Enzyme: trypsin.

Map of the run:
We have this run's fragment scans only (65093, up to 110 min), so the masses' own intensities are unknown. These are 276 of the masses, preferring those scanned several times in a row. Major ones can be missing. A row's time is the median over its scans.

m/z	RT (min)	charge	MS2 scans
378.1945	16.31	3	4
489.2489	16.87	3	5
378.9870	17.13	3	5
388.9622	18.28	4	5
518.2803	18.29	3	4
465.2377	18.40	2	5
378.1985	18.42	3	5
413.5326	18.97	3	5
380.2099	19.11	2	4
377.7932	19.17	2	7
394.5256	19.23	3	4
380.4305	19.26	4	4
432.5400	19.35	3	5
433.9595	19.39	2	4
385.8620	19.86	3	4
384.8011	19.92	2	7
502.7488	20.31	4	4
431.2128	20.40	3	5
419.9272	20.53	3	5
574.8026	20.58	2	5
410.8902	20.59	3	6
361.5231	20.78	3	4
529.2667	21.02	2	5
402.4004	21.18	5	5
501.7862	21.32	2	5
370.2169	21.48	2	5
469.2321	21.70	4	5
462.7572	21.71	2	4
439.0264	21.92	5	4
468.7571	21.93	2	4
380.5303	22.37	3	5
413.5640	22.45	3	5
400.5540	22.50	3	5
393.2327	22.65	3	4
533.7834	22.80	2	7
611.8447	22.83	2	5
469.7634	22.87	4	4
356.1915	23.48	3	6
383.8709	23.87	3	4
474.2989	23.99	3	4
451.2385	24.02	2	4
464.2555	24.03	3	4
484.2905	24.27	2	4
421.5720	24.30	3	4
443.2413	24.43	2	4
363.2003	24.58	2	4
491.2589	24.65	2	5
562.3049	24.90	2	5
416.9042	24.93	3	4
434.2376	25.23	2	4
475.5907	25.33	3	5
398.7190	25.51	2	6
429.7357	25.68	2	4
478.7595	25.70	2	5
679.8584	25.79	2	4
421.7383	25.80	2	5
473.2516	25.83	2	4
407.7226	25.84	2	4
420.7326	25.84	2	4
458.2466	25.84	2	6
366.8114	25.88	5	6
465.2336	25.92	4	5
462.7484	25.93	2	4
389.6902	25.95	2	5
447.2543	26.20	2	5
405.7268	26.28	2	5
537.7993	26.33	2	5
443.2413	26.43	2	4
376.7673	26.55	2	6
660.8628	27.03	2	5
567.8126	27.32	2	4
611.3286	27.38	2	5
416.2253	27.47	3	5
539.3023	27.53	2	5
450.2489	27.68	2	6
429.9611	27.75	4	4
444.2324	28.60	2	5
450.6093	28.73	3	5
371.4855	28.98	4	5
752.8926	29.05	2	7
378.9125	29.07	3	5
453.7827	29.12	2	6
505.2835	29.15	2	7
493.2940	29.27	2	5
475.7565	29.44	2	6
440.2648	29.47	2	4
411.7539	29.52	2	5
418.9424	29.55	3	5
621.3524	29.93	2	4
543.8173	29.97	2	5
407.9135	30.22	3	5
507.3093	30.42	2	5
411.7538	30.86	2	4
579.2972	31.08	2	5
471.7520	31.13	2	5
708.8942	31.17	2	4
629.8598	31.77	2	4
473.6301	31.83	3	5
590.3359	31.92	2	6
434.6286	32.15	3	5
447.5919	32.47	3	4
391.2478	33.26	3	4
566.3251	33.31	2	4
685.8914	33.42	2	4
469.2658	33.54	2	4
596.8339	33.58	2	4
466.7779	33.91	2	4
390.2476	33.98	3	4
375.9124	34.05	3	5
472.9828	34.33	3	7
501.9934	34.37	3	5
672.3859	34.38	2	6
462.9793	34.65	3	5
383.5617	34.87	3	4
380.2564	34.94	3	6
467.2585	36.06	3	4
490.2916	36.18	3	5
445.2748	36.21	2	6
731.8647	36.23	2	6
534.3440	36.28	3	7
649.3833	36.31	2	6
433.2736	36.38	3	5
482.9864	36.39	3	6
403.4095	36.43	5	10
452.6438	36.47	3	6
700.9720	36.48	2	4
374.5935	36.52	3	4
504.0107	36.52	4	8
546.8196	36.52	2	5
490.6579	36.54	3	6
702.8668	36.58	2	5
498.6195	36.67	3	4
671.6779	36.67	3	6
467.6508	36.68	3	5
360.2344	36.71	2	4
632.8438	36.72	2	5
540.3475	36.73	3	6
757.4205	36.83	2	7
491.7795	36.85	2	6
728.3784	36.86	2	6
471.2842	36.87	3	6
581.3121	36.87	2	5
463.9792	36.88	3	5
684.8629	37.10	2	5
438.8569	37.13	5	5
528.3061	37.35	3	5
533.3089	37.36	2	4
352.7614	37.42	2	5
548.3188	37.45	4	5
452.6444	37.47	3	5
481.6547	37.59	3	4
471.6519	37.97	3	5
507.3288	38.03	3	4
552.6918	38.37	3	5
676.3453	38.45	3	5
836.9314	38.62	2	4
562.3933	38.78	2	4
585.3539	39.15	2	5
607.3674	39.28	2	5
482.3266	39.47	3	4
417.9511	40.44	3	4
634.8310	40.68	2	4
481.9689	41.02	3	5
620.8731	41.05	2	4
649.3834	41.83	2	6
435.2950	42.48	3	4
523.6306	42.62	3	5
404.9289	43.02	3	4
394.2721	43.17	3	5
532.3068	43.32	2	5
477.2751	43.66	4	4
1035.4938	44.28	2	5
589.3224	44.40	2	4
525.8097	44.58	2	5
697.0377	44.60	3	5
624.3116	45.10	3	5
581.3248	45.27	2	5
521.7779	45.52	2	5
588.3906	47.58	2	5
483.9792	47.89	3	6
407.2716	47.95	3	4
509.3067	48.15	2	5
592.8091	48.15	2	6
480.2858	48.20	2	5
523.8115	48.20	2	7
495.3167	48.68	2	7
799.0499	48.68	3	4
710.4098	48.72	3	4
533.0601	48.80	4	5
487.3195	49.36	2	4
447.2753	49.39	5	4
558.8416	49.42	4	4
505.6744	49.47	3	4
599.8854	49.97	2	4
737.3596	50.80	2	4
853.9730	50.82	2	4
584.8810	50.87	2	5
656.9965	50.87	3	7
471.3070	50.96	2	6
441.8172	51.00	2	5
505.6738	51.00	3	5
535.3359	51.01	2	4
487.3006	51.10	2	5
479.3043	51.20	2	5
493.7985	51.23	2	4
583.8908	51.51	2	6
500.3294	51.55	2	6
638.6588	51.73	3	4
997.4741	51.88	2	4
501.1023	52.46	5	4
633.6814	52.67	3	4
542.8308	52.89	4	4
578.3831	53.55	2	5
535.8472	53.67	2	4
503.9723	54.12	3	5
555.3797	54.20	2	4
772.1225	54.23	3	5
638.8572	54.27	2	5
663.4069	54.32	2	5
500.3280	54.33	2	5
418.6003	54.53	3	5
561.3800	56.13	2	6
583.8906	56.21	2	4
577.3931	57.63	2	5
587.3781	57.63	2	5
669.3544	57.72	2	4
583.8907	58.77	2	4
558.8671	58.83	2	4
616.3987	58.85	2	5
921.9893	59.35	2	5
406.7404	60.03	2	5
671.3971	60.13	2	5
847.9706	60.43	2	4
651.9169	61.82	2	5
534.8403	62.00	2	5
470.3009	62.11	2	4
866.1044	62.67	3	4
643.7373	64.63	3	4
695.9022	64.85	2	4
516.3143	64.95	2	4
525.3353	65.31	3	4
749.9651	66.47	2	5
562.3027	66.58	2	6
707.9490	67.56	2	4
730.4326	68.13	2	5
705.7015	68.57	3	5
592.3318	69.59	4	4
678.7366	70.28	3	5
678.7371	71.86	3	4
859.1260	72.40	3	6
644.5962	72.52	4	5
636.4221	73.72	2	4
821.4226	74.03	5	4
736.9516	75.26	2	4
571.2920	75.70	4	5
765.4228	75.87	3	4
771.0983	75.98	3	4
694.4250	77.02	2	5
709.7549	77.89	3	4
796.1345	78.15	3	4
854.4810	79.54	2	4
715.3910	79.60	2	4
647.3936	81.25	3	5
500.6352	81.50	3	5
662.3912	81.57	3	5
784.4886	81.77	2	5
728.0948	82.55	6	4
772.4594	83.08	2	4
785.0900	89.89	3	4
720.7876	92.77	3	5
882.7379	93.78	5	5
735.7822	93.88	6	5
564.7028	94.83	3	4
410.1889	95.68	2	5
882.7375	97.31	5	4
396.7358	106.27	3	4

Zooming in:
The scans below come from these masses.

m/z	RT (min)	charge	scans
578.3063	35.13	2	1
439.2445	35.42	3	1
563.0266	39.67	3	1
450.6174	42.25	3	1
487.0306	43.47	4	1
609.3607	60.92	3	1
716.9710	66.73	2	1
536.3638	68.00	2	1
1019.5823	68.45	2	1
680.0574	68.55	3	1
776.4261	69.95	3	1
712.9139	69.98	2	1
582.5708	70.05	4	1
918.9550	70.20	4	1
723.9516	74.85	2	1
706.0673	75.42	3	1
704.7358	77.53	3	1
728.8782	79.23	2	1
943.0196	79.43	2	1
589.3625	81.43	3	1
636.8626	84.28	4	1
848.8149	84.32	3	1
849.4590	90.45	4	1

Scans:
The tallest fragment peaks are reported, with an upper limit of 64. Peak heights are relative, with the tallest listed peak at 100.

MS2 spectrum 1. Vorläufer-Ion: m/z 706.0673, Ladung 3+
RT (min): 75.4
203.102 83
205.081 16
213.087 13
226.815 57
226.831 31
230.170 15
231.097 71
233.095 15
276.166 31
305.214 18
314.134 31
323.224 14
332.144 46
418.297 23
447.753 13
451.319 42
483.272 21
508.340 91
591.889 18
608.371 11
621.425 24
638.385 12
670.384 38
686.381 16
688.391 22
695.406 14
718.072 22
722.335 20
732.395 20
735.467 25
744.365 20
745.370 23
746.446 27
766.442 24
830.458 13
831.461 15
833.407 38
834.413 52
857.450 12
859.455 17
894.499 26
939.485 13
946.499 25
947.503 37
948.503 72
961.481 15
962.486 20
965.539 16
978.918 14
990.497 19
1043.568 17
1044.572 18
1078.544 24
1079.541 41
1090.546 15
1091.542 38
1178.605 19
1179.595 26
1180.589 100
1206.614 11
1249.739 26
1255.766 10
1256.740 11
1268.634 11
Fragment matches: y1 +K(tmtpro) at 451.319, y2 +G at 508.340, y3 +L at 621.425, y4 +N at 735.467, b1 +(tmtpro)-L at 418.297, b2 +W(kyn) at 608.371, b3 +S at 695.406, b4 +A at 766.442, b5 +Q at 894.499, b6 +A at 965.539, b9 +SSE at 1268.634, b6-NH3 at 948.503, tag ion at 305.214
Proposed peptides:
- (tmtpro)-LW(kyn)SAQASSEINLGK(tmtpro) - highly likely

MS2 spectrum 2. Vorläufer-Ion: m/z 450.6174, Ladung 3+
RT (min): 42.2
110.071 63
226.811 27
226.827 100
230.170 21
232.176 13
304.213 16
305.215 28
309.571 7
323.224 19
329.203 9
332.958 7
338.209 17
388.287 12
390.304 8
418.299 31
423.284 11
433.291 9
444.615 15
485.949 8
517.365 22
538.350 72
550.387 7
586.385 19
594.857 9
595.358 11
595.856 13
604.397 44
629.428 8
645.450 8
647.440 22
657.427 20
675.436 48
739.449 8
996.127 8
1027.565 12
Fragment matches: y2 +SK(tmtpro) at 538.350, y3^2+ +H at 338.209, b1 +(tmtpro)-L at 418.299, b2 +V at 517.365, b3 +S at 604.397, b4 +A at 675.436, y3-H2O^2+ at 329.203, b3-H2O at 586.385, b4-H2O at 657.427, a1 at 390.304, a4 at 647.440, prec-H2O^3+ at 444.615, imm H at 110.071, tag ion at 305.215
Proposed peptides:
- (tmtpro)-LVSAHSK(tmtpro) - more likely than not

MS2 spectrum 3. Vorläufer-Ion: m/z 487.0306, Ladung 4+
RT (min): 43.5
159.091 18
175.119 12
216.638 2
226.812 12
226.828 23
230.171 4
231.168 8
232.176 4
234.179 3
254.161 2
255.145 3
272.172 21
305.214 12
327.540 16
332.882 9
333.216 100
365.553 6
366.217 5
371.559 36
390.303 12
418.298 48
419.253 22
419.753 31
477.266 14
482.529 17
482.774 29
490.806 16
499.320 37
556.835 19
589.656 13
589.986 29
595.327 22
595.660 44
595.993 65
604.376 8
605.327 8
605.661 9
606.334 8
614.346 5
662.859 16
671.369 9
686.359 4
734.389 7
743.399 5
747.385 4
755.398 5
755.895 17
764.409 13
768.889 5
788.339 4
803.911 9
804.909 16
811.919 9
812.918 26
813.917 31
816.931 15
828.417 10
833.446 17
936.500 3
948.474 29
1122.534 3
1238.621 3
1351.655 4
Fragment matches: y1 +R at 175.119, y2 +P at 272.172, y5^2+ +HK(tmtpro)R at 499.320, y5^3+ at 333.216, y6^2+ +D at 556.835, y6^3+ at 371.559, y7^2+ +D at 614.346, y8^2+ +N at 671.369, y9^2+ +W at 764.409, b1 +(tmtpro)-L at 418.298, b2 +W at 604.376, b4 +ND at 833.446, b5 +D at 948.474, y2-H2O at 254.161, y2-NH3 at 255.145, y5-NH3^2+ at 490.806, y8-NH3^2+ at 662.859, y9-H2O^2+ at 755.398, y9-NH3^2+ at 755.895, a1 at 390.303, prec-H2O^4+ at 482.529, prec-NH3^4+ at 482.774, imm W at 159.091, tag ion at 305.214
Proposed peptides:
- (tmtpro)-LWNDDHK(tmtpro)RPR - almost certain

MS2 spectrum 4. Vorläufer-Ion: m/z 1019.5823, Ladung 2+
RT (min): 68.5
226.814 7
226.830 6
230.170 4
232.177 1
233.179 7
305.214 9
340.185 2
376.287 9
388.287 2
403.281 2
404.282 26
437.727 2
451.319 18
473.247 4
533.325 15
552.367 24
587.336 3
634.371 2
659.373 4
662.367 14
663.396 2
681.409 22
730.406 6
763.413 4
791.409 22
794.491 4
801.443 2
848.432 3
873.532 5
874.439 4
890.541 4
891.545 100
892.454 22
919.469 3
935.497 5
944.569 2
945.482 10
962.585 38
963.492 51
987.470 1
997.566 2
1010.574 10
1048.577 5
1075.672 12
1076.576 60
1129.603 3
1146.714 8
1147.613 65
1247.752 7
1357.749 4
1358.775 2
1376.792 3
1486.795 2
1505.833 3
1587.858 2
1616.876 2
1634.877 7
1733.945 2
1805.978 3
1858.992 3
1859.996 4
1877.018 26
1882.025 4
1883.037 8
Fragment matches: y1 +K(tmtpro) at 451.319, y2 +T at 552.367, y3 +E at 681.409, y4 +I at 794.491, y5 +P at 891.545, y6 +A at 962.585, y7 +L at 1075.672, y8 +A at 1146.714, y9 +T at 1247.752, y10 +E at 1376.792, y11 +E at 1505.833, y12 +E at 1634.877, b1 +(tmtpro)-V at 404.282, b2 +E at 533.325, b3 +E at 662.367, b4 +E at 791.409, b5 +T at 892.454, b6 +A at 963.492, b7 +L at 1076.576, b8 +A at 1147.613, b10 +PI at 1357.749, b11 +E at 1486.795, y3-H2O at 663.396, y5-H2O at 873.532, y6-H2O at 944.569, y10-H2O at 1358.775, y12-H2O at 1616.876, b5-H2O at 874.439, b6-H2O at 945.482, b8-H2O at 1129.603, a1 at 376.287, a3 at 634.371, a4 at 763.413, a6 at 935.497, a7 at 1048.577, prec-H2O^2+ at 1010.574, int. PIE at 340.185, tag ion at 305.214
Proposed peptides:
- (tmtpro)-VEEETALAPIETK(tmtpro) - almost certain

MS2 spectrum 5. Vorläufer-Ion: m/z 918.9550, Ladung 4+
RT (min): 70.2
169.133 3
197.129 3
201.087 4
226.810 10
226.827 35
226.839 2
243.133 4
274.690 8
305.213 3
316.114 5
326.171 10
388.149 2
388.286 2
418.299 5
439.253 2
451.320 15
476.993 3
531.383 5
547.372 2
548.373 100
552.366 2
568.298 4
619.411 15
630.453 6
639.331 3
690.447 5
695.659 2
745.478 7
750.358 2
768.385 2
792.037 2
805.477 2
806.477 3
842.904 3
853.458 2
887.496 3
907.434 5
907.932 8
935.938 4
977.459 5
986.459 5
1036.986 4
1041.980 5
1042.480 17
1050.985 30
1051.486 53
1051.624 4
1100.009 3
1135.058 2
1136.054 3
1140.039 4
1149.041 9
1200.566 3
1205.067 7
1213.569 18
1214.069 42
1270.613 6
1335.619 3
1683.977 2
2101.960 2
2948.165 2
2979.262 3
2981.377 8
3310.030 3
Fragment matches: y1 +K(tmtpro) at 451.320, y2 +P at 548.373, y2^2+ at 274.690, y3 +A at 619.411, y4 +A at 690.447, y5 +D at 805.477, y20^2+ at 1214.069, b1 +(tmtpro)-L at 418.299, b2 +L at 531.383, b3 +V at 630.453, b4 +D at 745.478, b13^2+ at 842.904, b14^2+ +E at 907.434, b15^2+ +G at 935.938, b16^2+ +T at 986.459, b17^2+ +E at 1050.985, b19^2+ +PV at 1149.041, b20^2+ +E at 1213.569, b16-H2O^2+ at 977.459, b17-H2O^2+ at 1041.980, b17-NH3^2+ at 1042.480, b19-H2O^2+ at 1140.039, int. PV-CO at 169.133, int. PV at 197.129, int. EA at 201.087, int. EI at 243.133, int. AED at 316.114, int. EPV at 326.171, int. DTNG at 388.149, int. PVEI at 439.253, int. PVEIE at 568.298, int. PVEIEA at 639.331, tag ion at 305.213, b14^2+ isotope at 907.932, b17^2+ isotope at 1051.486
Proposed peptides:
- (tmtpro)-LLVDTNGNN(deam)GEDHEGTEPVEIEAEDAAPK(tmtpro) - about even
- (tmtpro)-LLVDTN(deam)GNNGEDHEGTEPVEIEAEDAAPK(tmtpro) - less likely
- (tmtpro)-LLVDTNGN(deam)NGEDHEGTEPVEIEAEDAAPK(tmtpro) - less likely
Same sequence; the site is what is uncertain.

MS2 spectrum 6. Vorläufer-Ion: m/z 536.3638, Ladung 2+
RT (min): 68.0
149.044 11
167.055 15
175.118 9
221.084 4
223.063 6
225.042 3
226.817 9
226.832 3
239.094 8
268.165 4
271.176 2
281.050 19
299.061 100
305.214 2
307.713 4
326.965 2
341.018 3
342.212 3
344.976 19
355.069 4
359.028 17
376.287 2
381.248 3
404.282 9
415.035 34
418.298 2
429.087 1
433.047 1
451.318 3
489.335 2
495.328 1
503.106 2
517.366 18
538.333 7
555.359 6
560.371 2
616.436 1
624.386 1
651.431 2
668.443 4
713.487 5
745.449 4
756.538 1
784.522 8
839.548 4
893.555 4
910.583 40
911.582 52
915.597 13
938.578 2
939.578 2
Fragment matches: y1 +R at 175.118, y5 at 555.359, y6 +I at 668.443, b1 +(tmtpro)-V at 404.282, b2 +I at 517.366, b4 +PV at 713.487, b5 +A at 784.522, y2-NH3 at 271.176, y3-NH3 at 342.212, y5-NH3 at 538.333, a1 at 376.287, tag ion at 305.214
Proposed peptides:
- (tmtpro)-VIPVAIR - highly likely

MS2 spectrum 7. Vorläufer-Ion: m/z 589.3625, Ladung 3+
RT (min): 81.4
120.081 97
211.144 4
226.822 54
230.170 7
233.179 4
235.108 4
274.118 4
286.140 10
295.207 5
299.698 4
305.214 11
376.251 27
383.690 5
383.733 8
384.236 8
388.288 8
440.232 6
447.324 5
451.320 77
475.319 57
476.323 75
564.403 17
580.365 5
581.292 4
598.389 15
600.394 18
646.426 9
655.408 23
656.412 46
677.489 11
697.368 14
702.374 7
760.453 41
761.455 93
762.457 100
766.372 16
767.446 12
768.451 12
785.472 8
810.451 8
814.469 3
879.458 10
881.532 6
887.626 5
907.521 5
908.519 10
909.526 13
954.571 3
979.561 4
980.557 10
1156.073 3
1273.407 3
Fragment matches: y1 +K(tmtpro) at 451.320, y2 +L at 564.403, y3 +L at 677.489, y5 +PI at 887.626, b2 +(tmtpro)-EM(ox) at 581.292, b4 +AN at 766.372, b5 +L at 879.458, b4-CH4SO at 702.374, tag ion at 305.214
Proposed peptides:
- (tmtpro)-EM(ox)ANLPILLK(tmtpro) - highly likely

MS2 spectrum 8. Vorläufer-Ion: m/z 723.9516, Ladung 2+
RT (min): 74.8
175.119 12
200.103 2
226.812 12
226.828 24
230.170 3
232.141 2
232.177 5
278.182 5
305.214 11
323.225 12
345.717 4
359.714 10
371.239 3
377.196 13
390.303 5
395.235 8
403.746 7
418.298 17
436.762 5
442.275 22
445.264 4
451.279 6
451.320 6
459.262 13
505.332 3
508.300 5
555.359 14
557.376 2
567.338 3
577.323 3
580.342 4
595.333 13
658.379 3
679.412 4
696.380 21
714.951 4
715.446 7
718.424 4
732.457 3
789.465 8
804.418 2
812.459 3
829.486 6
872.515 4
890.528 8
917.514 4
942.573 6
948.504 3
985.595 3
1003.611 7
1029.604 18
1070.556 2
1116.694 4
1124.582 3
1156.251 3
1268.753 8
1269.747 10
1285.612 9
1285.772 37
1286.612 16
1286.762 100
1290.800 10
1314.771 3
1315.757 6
Fragment matches: y1 +R at 175.119, y2 +G at 232.141, y5 +IIV at 557.376, y7 +GT at 715.446, y8 +N at 829.486, y9 +L at 942.573, y10 +S at 1029.604, b1 +(tmtpro)-L at 418.298, b2 +S at 505.332, b4 +LN at 732.457, b6 +GT at 890.528, b7 +I at 1003.611, b8 +I at 1116.694, y8-NH3 at 812.459, b6-H2O at 872.515, b7-H2O at 985.595, a1 at 390.303, prec-H2O^2+ at 714.951, tag ion at 305.214
Proposed peptides:
- (tmtpro)-LSLNGTIIVGR - almost certain

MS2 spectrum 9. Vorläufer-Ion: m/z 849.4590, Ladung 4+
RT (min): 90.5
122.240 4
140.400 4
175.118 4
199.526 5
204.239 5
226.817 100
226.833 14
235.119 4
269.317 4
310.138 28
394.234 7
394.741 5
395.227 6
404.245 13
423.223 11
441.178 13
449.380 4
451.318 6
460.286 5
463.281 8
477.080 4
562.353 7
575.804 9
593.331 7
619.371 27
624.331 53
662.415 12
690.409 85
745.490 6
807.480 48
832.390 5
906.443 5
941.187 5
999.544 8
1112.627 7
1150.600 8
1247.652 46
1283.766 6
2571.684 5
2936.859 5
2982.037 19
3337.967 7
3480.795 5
Fragment matches: y1 +R at 175.118, y4 +ITA at 460.286, y7 +PHI at 807.480, y7^2+ at 404.245, y10 +PMD at 1150.600, y10^2+ at 575.804, y11 +P at 1247.652, y11^2+ at 624.331, b2 +(tmtpro)-AS at 463.281, b3 +V at 562.353, b4 +G at 619.371, b5 +A at 690.409, b8 +PPD at 999.544, b9 +I at 1112.627, a5 at 662.415, int. PH at 235.119, int. PPD at 310.138, int. PPDI at 423.223, int. PPMD at 441.178, int. PPDILG at 593.331
Proposed peptides:
- (tmtpro)-ASVGAPPDILGPLGQNWGLPPMDPHIITAR - highly likely

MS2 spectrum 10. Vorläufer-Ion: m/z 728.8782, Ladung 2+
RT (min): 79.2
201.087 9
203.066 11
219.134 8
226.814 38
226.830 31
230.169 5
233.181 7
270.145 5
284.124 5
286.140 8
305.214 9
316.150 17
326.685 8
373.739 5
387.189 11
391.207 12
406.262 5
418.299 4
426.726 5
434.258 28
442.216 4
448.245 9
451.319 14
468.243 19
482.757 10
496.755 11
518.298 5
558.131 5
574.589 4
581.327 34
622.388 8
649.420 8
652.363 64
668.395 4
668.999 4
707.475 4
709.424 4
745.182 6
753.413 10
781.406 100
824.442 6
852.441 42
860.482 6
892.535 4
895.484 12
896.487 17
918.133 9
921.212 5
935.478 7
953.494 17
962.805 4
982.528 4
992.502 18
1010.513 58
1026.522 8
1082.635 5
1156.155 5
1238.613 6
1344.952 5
Fragment matches: y2 +SL at 219.134, b1 +(tmtpro)-E at 434.258, b2 +F at 581.327, b3 +A at 652.363, b4 +E at 781.406, b5 +A at 852.441, b6 +T at 953.494, b7 +G at 1010.513, b9 +ID at 1238.613, y3-H2O at 316.150, b6-H2O at 935.478, b7-H2O at 992.502, a1 at 406.262, a4 at 753.413, a5 at 824.442, int. AE at 201.087, int. DS at 203.066, int. GID at 286.140, int. TGID at 387.189, tag ion at 305.214
Proposed peptides:
- (tmtpro)-EFAEATGIDSL - almost certain

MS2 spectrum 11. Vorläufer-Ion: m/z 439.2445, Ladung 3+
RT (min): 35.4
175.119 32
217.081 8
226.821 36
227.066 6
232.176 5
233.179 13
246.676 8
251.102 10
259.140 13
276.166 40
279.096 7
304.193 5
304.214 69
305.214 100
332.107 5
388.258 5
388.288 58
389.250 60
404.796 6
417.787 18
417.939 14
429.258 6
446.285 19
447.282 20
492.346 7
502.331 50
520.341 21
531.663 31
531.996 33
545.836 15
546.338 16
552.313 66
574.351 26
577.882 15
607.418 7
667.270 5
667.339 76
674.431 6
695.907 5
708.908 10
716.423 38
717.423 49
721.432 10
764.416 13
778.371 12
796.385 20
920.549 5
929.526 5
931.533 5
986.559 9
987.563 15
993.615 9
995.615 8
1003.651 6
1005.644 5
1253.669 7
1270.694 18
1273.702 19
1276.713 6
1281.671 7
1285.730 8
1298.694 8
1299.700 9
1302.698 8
Fragment matches: y1 +R at 175.119, y2 +T at 276.166, y3 +L at 389.250, y4 +Y at 552.313, y5 +D at 667.339, y6 +E at 796.385, b2 +K(tmtpro)S at 520.341, b4 +ED at 764.416, y2-NH3 at 259.140, y6-H2O at 778.371, b2-H2O at 502.331, a2 at 492.346, int. SED at 332.107, tag ion at 305.214
Proposed peptides:
- K(tmtpro)SEDYLTR - highly likely

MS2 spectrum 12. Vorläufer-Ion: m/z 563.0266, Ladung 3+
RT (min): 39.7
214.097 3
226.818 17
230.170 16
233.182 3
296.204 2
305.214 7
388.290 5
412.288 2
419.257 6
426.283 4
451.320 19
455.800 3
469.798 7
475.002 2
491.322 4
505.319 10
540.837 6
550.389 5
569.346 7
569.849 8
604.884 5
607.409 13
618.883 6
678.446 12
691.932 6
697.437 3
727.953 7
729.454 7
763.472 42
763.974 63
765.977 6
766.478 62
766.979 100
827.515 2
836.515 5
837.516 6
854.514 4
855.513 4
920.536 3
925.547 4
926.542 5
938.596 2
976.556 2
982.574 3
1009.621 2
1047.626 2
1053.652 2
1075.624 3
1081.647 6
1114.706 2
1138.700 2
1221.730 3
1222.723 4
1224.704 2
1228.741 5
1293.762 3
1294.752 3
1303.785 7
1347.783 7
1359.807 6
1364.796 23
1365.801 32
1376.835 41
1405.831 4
Fragment matches: y1 +K(tmtpro) at 451.320, y2 +V at 550.389, y3 +G at 607.409, y4 +A at 678.446, y6 +SA at 836.515, b1 +(tmtpro)-N at 419.257, b2^2+ +K(tmtpro) at 426.283, b3 +S at 938.596, b3^2+ at 469.798, b4 +A at 1009.621, b4^2+ at 505.319, b5^2+ +A at 540.837, b6^2+ +G at 569.346, b7^2+ +V at 618.883, tag ion at 305.214, b6^2+ isotope at 569.849
Proposed peptides:
- (tmtpro)-NK(tmtpro)SAAGVK(tmtpro) - almost certain

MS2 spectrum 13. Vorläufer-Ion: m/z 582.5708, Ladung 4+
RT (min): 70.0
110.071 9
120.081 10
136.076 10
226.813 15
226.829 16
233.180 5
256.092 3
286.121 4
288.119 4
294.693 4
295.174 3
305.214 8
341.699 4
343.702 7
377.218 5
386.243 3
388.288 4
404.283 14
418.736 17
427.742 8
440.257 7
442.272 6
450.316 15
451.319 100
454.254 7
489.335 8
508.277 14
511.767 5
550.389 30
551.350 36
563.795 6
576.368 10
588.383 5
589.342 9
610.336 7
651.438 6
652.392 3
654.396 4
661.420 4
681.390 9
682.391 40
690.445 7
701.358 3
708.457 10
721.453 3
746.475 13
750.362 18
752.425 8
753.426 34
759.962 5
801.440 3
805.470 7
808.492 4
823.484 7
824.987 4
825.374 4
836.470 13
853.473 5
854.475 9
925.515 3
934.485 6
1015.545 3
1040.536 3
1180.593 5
Fragment matches: y1 +K(tmtpro) at 451.319, y2 +H at 588.383, y2^2+ at 294.693, y6 at 1015.545, y6^2+ at 508.277, b2 +(tmtpro)-LA at 489.335, b3 +S at 576.368, b5 +LG at 746.475, y7-NH3^2+ at 563.795, y9-NH3^2+ at 701.358, imm H at 110.071, imm F at 120.081, imm Y at 136.076, tag ion at 305.214
Proposed peptides:
- (tmtpro)-LASLGYQFQPDSQHK(tmtpro) - highly likely

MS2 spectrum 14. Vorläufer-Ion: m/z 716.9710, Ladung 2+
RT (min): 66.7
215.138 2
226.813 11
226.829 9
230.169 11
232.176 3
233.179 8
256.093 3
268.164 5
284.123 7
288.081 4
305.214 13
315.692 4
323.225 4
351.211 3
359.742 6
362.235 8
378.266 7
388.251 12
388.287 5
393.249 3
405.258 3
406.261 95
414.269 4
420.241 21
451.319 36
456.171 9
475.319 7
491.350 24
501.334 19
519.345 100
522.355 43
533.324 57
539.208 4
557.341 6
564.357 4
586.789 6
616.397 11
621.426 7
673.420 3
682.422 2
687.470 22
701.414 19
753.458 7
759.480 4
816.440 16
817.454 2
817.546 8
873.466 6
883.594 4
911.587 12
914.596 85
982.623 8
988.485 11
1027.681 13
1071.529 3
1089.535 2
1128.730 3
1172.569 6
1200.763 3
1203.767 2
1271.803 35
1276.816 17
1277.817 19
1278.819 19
Fragment matches: y1 +K(tmtpro) at 451.319, y2 +A at 522.355, y3 +V at 621.426, y4^2+ +P at 359.742, y5 +V at 817.546, y6 +P at 914.596, y7 +I at 1027.681, b1 +(tmtpro)-T at 406.261, b2 +I at 519.345, b3 +P at 616.397, b6 +VPV at 911.587, b7 +A at 982.623, b2-H2O at 501.334, a1 at 378.266, a2 at 491.350, a6 at 883.594, int. PVA at 268.164, int. PVPV at 393.249, tag ion at 305.214
Proposed peptides:
- (tmtpro)-TIPVPVAK(tmtpro) - almost certain

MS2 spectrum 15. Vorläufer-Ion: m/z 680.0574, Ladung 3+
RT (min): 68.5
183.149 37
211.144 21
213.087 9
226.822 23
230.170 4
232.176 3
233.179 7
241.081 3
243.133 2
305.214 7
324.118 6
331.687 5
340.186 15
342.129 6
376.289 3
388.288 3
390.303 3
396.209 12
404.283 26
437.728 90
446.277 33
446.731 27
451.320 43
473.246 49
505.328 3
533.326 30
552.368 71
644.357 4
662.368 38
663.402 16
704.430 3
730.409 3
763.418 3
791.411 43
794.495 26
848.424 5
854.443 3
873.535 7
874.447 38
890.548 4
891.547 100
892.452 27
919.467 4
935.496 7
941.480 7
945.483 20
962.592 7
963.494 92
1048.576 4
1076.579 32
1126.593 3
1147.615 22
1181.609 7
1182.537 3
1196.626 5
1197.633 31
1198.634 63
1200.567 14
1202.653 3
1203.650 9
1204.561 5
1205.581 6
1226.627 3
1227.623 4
Same neutral mass as scan 4, at another charge and at about the same time. Shared peaks include scan 4's b6, b7, b8, y1, y2, y4, y5 and y6.
Fragment matches: y1 +K(tmtpro) at 451.320, y2 +T at 552.368, y4 +IE at 794.495, y5 +P at 891.547, y5^2+ at 446.277, y6 +A at 962.592, b1 +(tmtpro)-V at 404.283, b2 +E at 533.326, b3 +E at 662.368, b4 +E at 791.411, b5 +T at 892.452, b6 +A at 963.494, b7 +L at 1076.579, b8 +A at 1147.615, y3-H2O at 663.402, y5-H2O at 873.535, b3-H2O at 644.357, b5-H2O at 874.447, b6-H2O at 945.483, a1 at 376.289, a2 at 505.328, a4 at 763.418, a6 at 935.496, int. PI-CO at 183.149, int. PI at 211.144, int. IE at 243.133, int. PIE at 340.186, tag ion at 305.214
Proposed peptides:
- (tmtpro)-VEEETALAPIETK(tmtpro) - almost certain

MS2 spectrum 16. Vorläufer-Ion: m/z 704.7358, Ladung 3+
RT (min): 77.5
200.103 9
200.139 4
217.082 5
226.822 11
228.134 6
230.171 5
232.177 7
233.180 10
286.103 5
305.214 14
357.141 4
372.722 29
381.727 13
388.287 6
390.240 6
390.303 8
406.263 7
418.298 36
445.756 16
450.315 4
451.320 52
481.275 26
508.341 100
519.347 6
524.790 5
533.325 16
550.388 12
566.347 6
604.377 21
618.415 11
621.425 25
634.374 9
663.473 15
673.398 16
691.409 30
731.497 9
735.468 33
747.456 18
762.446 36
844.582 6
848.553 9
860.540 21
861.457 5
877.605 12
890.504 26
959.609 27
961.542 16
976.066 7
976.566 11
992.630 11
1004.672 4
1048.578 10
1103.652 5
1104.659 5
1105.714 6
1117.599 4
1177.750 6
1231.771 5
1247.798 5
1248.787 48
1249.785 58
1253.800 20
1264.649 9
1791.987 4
Relative to scan 1, the neutral mass is about 3.99 Da lighter. Shared peaks include that scan's b1, y1, y2, y3 and y4. Moved by the same mass: scan 1's b2 to 604.377, b3 to 691.409, b4 to 762.446, b5 to 890.504, b6 to 961.542.
Fragment matches: y1 +K(tmtpro) at 451.320, y2 +G at 508.341, y3 +L at 621.425, y4 +N at 735.468, y5 +I at 848.553, b1 +(tmtpro)-L at 418.298, b2 +W at 604.377, b3 +S at 691.409, b4 +A at 762.446, b5 +Q at 890.504, b6 +A at 961.542, b7 +S at 1048.578, b9 +SE at 1264.649, b3-H2O at 673.398, b8-H2O at 1117.599, a1 at 390.303, int. AQ at 200.103, int. IN-CO at 200.139, int. SE at 217.082, int. IN at 228.134, tag ion at 305.214
Proposed peptides:
- (tmtpro)-LWSAQASSEINLGK(tmtpro) - almost certain

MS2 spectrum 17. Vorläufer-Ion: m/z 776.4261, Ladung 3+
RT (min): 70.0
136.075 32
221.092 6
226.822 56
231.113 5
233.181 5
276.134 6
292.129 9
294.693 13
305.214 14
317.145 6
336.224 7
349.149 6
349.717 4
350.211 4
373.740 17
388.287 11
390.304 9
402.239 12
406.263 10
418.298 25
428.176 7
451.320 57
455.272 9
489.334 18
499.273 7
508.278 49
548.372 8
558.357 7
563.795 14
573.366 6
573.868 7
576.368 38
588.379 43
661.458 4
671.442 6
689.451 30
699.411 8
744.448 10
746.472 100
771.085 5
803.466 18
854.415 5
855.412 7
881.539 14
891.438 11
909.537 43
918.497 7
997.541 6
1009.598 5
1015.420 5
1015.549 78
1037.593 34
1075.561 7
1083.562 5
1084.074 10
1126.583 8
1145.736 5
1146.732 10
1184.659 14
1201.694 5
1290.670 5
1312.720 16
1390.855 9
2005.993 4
Same neutral mass as scan 13, in a different charge state and at about the same time. Shared peaks include that scan's b2, b3, b5, y1, y2, y2^2+, y6 and y6^2+.
Fragment matches: y1 +K(tmtpro) at 451.320, y2 +H at 588.379, y2^2+ at 294.693, y4 +SQ at 803.466, y4^2+ at 402.239, y5 +D at 918.497, y6 +P at 1015.549, y6^2+ at 508.278, y8 +FQ at 1290.670, b1 +(tmtpro)-L at 418.298, b2 +A at 489.334, b3 +S at 576.368, b4 +L at 689.451, b5 +G at 746.472, b6 +Y at 909.537, b7 +Q at 1037.593, b8 +F at 1184.659, b9 +Q at 1312.720, y3-NH3 at 699.411, y3-NH3^2+ at 350.211, y6-H2O at 997.541, y6-H2O^2+ at 499.273, y7-NH3 at 1126.583, y7-NH3^2+ at 563.795, b3-H2O at 558.357, b4-H2O at 671.442, a1 at 390.304, a3 at 548.372, a4 at 661.458, a6 at 881.539, a7 at 1009.598, int. GY at 221.092, int. QF at 276.134, int. YQ at 292.129, int. GYQ at 349.149, int. QPDS at 428.176, imm Y at 136.075, tag ion at 305.214
Proposed peptides:
- (tmtpro)-LASLGYQFQPDSQHK(tmtpro) - almost certain

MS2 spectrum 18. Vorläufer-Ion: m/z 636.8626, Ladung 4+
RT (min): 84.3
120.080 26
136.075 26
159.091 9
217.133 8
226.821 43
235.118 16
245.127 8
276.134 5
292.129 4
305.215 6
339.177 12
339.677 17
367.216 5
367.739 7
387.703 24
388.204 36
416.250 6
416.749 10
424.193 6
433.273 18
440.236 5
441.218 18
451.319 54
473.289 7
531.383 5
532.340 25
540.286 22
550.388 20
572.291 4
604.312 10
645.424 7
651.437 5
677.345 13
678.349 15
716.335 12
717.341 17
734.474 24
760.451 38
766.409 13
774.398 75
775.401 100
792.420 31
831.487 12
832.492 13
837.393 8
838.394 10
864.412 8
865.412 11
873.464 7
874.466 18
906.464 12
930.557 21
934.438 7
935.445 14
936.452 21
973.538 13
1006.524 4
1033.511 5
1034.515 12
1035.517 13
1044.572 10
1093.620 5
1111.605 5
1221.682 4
Fragment matches: y1 +K(tmtpro) at 451.319, y2 +V at 550.388, y4 +PS at 734.474, y4^2+ at 367.739, b1 +(tmtpro)-Q at 433.273, b2 +V at 532.340, b3 +L at 645.424, b4 +D at 760.451, b6 +LG at 930.557, b7 +Y at 1093.620, b8 +Q at 1221.682, y5-NH3 at 831.487, y5-NH3^2+ at 416.250, imm F at 120.080, imm Y at 136.075, tag ion at 305.215, y5-NH3 isotope at 832.492
Proposed peptides:
- (tmtpro)-QVLDLGYQFQSINPSVK(tmtpro) - almost certain

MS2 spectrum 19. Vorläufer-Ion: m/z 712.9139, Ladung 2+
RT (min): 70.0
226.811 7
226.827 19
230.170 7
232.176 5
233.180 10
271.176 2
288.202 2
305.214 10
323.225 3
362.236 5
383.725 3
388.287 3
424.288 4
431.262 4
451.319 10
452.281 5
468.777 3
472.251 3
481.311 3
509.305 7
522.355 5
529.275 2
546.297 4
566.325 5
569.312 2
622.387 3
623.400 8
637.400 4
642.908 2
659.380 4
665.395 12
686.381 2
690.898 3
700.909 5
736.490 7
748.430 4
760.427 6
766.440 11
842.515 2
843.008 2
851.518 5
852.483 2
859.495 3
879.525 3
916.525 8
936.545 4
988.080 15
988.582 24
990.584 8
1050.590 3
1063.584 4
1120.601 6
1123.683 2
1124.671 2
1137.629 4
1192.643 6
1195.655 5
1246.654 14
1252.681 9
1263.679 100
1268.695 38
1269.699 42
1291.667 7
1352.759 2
Fragment matches: y2 +LR at 288.202, y5 +GNS at 546.297, y6 +L at 659.380, y7 +T at 760.427, y8 +V at 859.495, y9 +G at 916.525, y10 +F at 1063.584, b1 +(tmtpro)-G at 362.236, b2 +F at 509.305, b3 +G at 566.325, b4 +V at 665.395, b5 +T at 766.440, b6 +L at 879.525, b7 +G at 936.545, b8 +N at 1050.590, b9 +S at 1137.629, y2-NH3 at 271.176, y4-NH3 at 472.251, y5-NH3 at 529.275, b5-H2O at 748.430, b9-NH3 at 1120.601, a2 at 481.311, a4 at 637.400, tag ion at 305.214
Proposed peptides:
- (tmtpro)-GFGVTLGNSLR - almost certain
Another precursor seems to contribute: (tmtpro)-FGLTEK(tmtpro)DLTAK(tmtpro)/3 at m/z 712.43, with y1 at 451.319, y2 at 522.355, b3 at 622.387, y3 at 623.400, y4 at 736.490, y5 at 851.518, b5 at 852.483

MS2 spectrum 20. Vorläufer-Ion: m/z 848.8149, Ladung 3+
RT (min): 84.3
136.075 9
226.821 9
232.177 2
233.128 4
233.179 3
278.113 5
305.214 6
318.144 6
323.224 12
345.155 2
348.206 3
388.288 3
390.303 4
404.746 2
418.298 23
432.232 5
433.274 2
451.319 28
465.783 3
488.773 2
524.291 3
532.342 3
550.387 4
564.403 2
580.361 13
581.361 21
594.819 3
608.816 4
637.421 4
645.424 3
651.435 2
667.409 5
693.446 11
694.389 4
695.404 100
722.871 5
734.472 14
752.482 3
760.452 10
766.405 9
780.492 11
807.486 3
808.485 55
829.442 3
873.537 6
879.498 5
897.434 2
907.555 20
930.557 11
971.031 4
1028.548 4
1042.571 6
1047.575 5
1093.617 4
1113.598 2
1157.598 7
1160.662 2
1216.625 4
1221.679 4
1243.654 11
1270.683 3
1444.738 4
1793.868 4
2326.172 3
The same neutral mass as scan 18, at another charge and at about the same time. Recurring here: scan 18's b3, b4, b6, b7, b8, y1, y2 and y4.
Fragment matches: y1 +K(tmtpro) at 451.319, y2 +V at 550.387, y3 +S at 637.421, y4 +P at 734.472, b1 +(tmtpro)-Q at 433.274, b2 +V at 532.342, b3 +L at 645.424, b4 +D at 760.452, b5 +L at 873.537, b6 +G at 930.557, b7 +Y at 1093.617, b8 +Q at 1221.679, y16-H2O^2+ at 1047.575, imm Y at 136.075, tag ion at 305.214
Proposed peptides:
- (tmtpro)-QVLDLGYQFQSINPSVK(tmtpro) - almost certain

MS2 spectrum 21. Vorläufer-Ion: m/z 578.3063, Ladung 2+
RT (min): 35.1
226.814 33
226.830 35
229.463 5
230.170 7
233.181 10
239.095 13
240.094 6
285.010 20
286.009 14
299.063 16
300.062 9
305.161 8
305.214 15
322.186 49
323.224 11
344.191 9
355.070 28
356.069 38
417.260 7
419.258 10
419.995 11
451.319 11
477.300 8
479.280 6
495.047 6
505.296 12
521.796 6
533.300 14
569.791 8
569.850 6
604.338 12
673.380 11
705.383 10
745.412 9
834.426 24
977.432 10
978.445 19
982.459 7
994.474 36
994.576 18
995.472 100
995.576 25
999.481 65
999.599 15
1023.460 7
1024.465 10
Fragment matches: y2 +FR at 322.186, b1 +(tmtpro)-N at 419.258, b2 +N at 533.300, b3 +A at 604.338, b4 +T at 705.383, b5 +E at 834.426, y2-NH3 at 305.161, prec-NH3^2+ at 569.791, tag ion at 305.214
Proposed peptides:
- (tmtpro)-NNATEFR - highly likely

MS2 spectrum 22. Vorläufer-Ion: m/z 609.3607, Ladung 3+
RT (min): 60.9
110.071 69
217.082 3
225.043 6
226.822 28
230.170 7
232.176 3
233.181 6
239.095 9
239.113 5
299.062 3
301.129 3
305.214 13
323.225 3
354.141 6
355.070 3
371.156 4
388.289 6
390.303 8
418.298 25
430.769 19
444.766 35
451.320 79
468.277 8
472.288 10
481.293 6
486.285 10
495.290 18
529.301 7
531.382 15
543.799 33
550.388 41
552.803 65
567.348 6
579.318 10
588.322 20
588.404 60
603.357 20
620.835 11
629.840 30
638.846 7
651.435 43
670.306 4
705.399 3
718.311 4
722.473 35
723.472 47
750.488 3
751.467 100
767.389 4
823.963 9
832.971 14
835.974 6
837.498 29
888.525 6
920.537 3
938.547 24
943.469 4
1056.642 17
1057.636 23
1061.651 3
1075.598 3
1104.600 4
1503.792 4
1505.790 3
Fragment matches: y1 +K(tmtpro) at 451.320, y2 +V at 550.388, y3 +T at 651.435, y4 +A at 722.473, y5 +D at 837.498, y6 +T at 938.547, y7 +H at 1075.598, b1 +(tmtpro)-L at 418.298, b2 +L at 531.382, b3 +G at 588.404, b4 +Y at 751.467, b5 +H at 888.525, b5^2+ at 444.766, b6^2+ +T at 495.290, b7 +D at 1104.600, b7^2+ at 552.803, b8^2+ +A at 588.322, b9^2+ +T at 638.846, y6-H2O at 920.537, y7-H2O^2+ at 529.301, b6-H2O^2+ at 486.285, b7-H2O^2+ at 543.799, b8-H2O^2+ at 579.318, b9-H2O^2+ at 629.840, a1 at 390.303, a4 at 723.472, prec-H2O^3+ at 603.357, int. TD at 217.082, int. HT at 239.113, int. YH at 301.129, int. HTD at 354.141, imm H at 110.071, tag ion at 305.214
Proposed peptides:
- (tmtpro)-LLGYHTDATVK(tmtpro) - almost certain

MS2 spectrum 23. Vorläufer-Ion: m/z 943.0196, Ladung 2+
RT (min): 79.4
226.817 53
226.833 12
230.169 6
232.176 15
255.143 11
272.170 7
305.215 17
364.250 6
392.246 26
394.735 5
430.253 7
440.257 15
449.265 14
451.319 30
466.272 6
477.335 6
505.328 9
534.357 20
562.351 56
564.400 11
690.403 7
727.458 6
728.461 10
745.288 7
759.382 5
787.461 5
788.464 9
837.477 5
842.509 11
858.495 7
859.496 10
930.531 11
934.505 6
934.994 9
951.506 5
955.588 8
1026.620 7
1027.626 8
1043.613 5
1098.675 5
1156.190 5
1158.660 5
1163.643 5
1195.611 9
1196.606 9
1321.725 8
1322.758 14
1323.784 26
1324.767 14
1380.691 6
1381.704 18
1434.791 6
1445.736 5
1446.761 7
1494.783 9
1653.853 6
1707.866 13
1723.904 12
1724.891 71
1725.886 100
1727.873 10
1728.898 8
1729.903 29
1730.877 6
Fragment matches: y2 +PR at 272.170, y4 +PA at 440.257, y9 at 934.505, y11 +FN at 1195.611, y13 +GQ at 1380.691, b1 +(tmtpro)-S at 392.246, b2 +L at 505.328, b3 +G at 562.351, b4 +Q at 690.403, b5 +F at 837.477, b6 +N at 951.506, b11 at 1445.736, y2-NH3 at 255.143, a1 at 364.250, a2 at 477.335, a3 at 534.357, tag ion at 305.215, y11 isotope at 1196.606
Proposed peptides:
- (tmtpro)-SLGQFNLD(-h2o)GINPAPR - highly likely

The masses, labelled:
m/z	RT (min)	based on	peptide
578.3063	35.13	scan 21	(tmtpro)-NNATEFR
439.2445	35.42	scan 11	K(tmtpro)SEDYLTR
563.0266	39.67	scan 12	(tmtpro)-NK(tmtpro)SAAGVK(tmtpro)
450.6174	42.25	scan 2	(tmtpro)-LVSAHSK(tmtpro) (uncertain)
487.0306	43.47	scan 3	(tmtpro)-LWNDDHK(tmtpro)RPR
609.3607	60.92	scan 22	(tmtpro)-LLGYHTDATVK(tmtpro)
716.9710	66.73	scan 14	(tmtpro)-TIPVPVAK(tmtpro)
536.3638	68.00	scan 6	(tmtpro)-VIPVAIR
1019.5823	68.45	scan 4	(tmtpro)-VEEETALAPIETK(tmtpro)
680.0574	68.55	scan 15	(tmtpro)-VEEETALAPIETK(tmtpro)
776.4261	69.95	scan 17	(tmtpro)-LASLGYQFQPDSQHK(tmtpro)
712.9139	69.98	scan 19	(tmtpro)-GFGVTLGNSLR
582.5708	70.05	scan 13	(tmtpro)-LASLGYQFQPDSQHK(tmtpro)
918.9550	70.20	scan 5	(tmtpro)-LLVDTNGNN(deam)GEDHEGTEPVEIEAEDAAPK(tmtpro) (site uncertain)
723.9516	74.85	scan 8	(tmtpro)-LSLNGTIIVGR
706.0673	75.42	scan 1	(tmtpro)-LW(kyn)SAQASSEINLGK(tmtpro)
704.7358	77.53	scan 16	(tmtpro)-LWSAQASSEINLGK(tmtpro)
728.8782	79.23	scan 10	(tmtpro)-EFAEATGIDSL
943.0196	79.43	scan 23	(tmtpro)-SLGQFNLD(-h2o)GINPAPR
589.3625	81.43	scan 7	(tmtpro)-EM(ox)ANLPILLK(tmtpro)
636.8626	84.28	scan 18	(tmtpro)-QVLDLGYQFQSINPSVK(tmtpro)
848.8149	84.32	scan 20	(tmtpro)-QVLDLGYQFQSINPSVK(tmtpro)
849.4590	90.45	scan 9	(tmtpro)-ASVGAPPDILGPLGQNWGLPPMDPHIITAR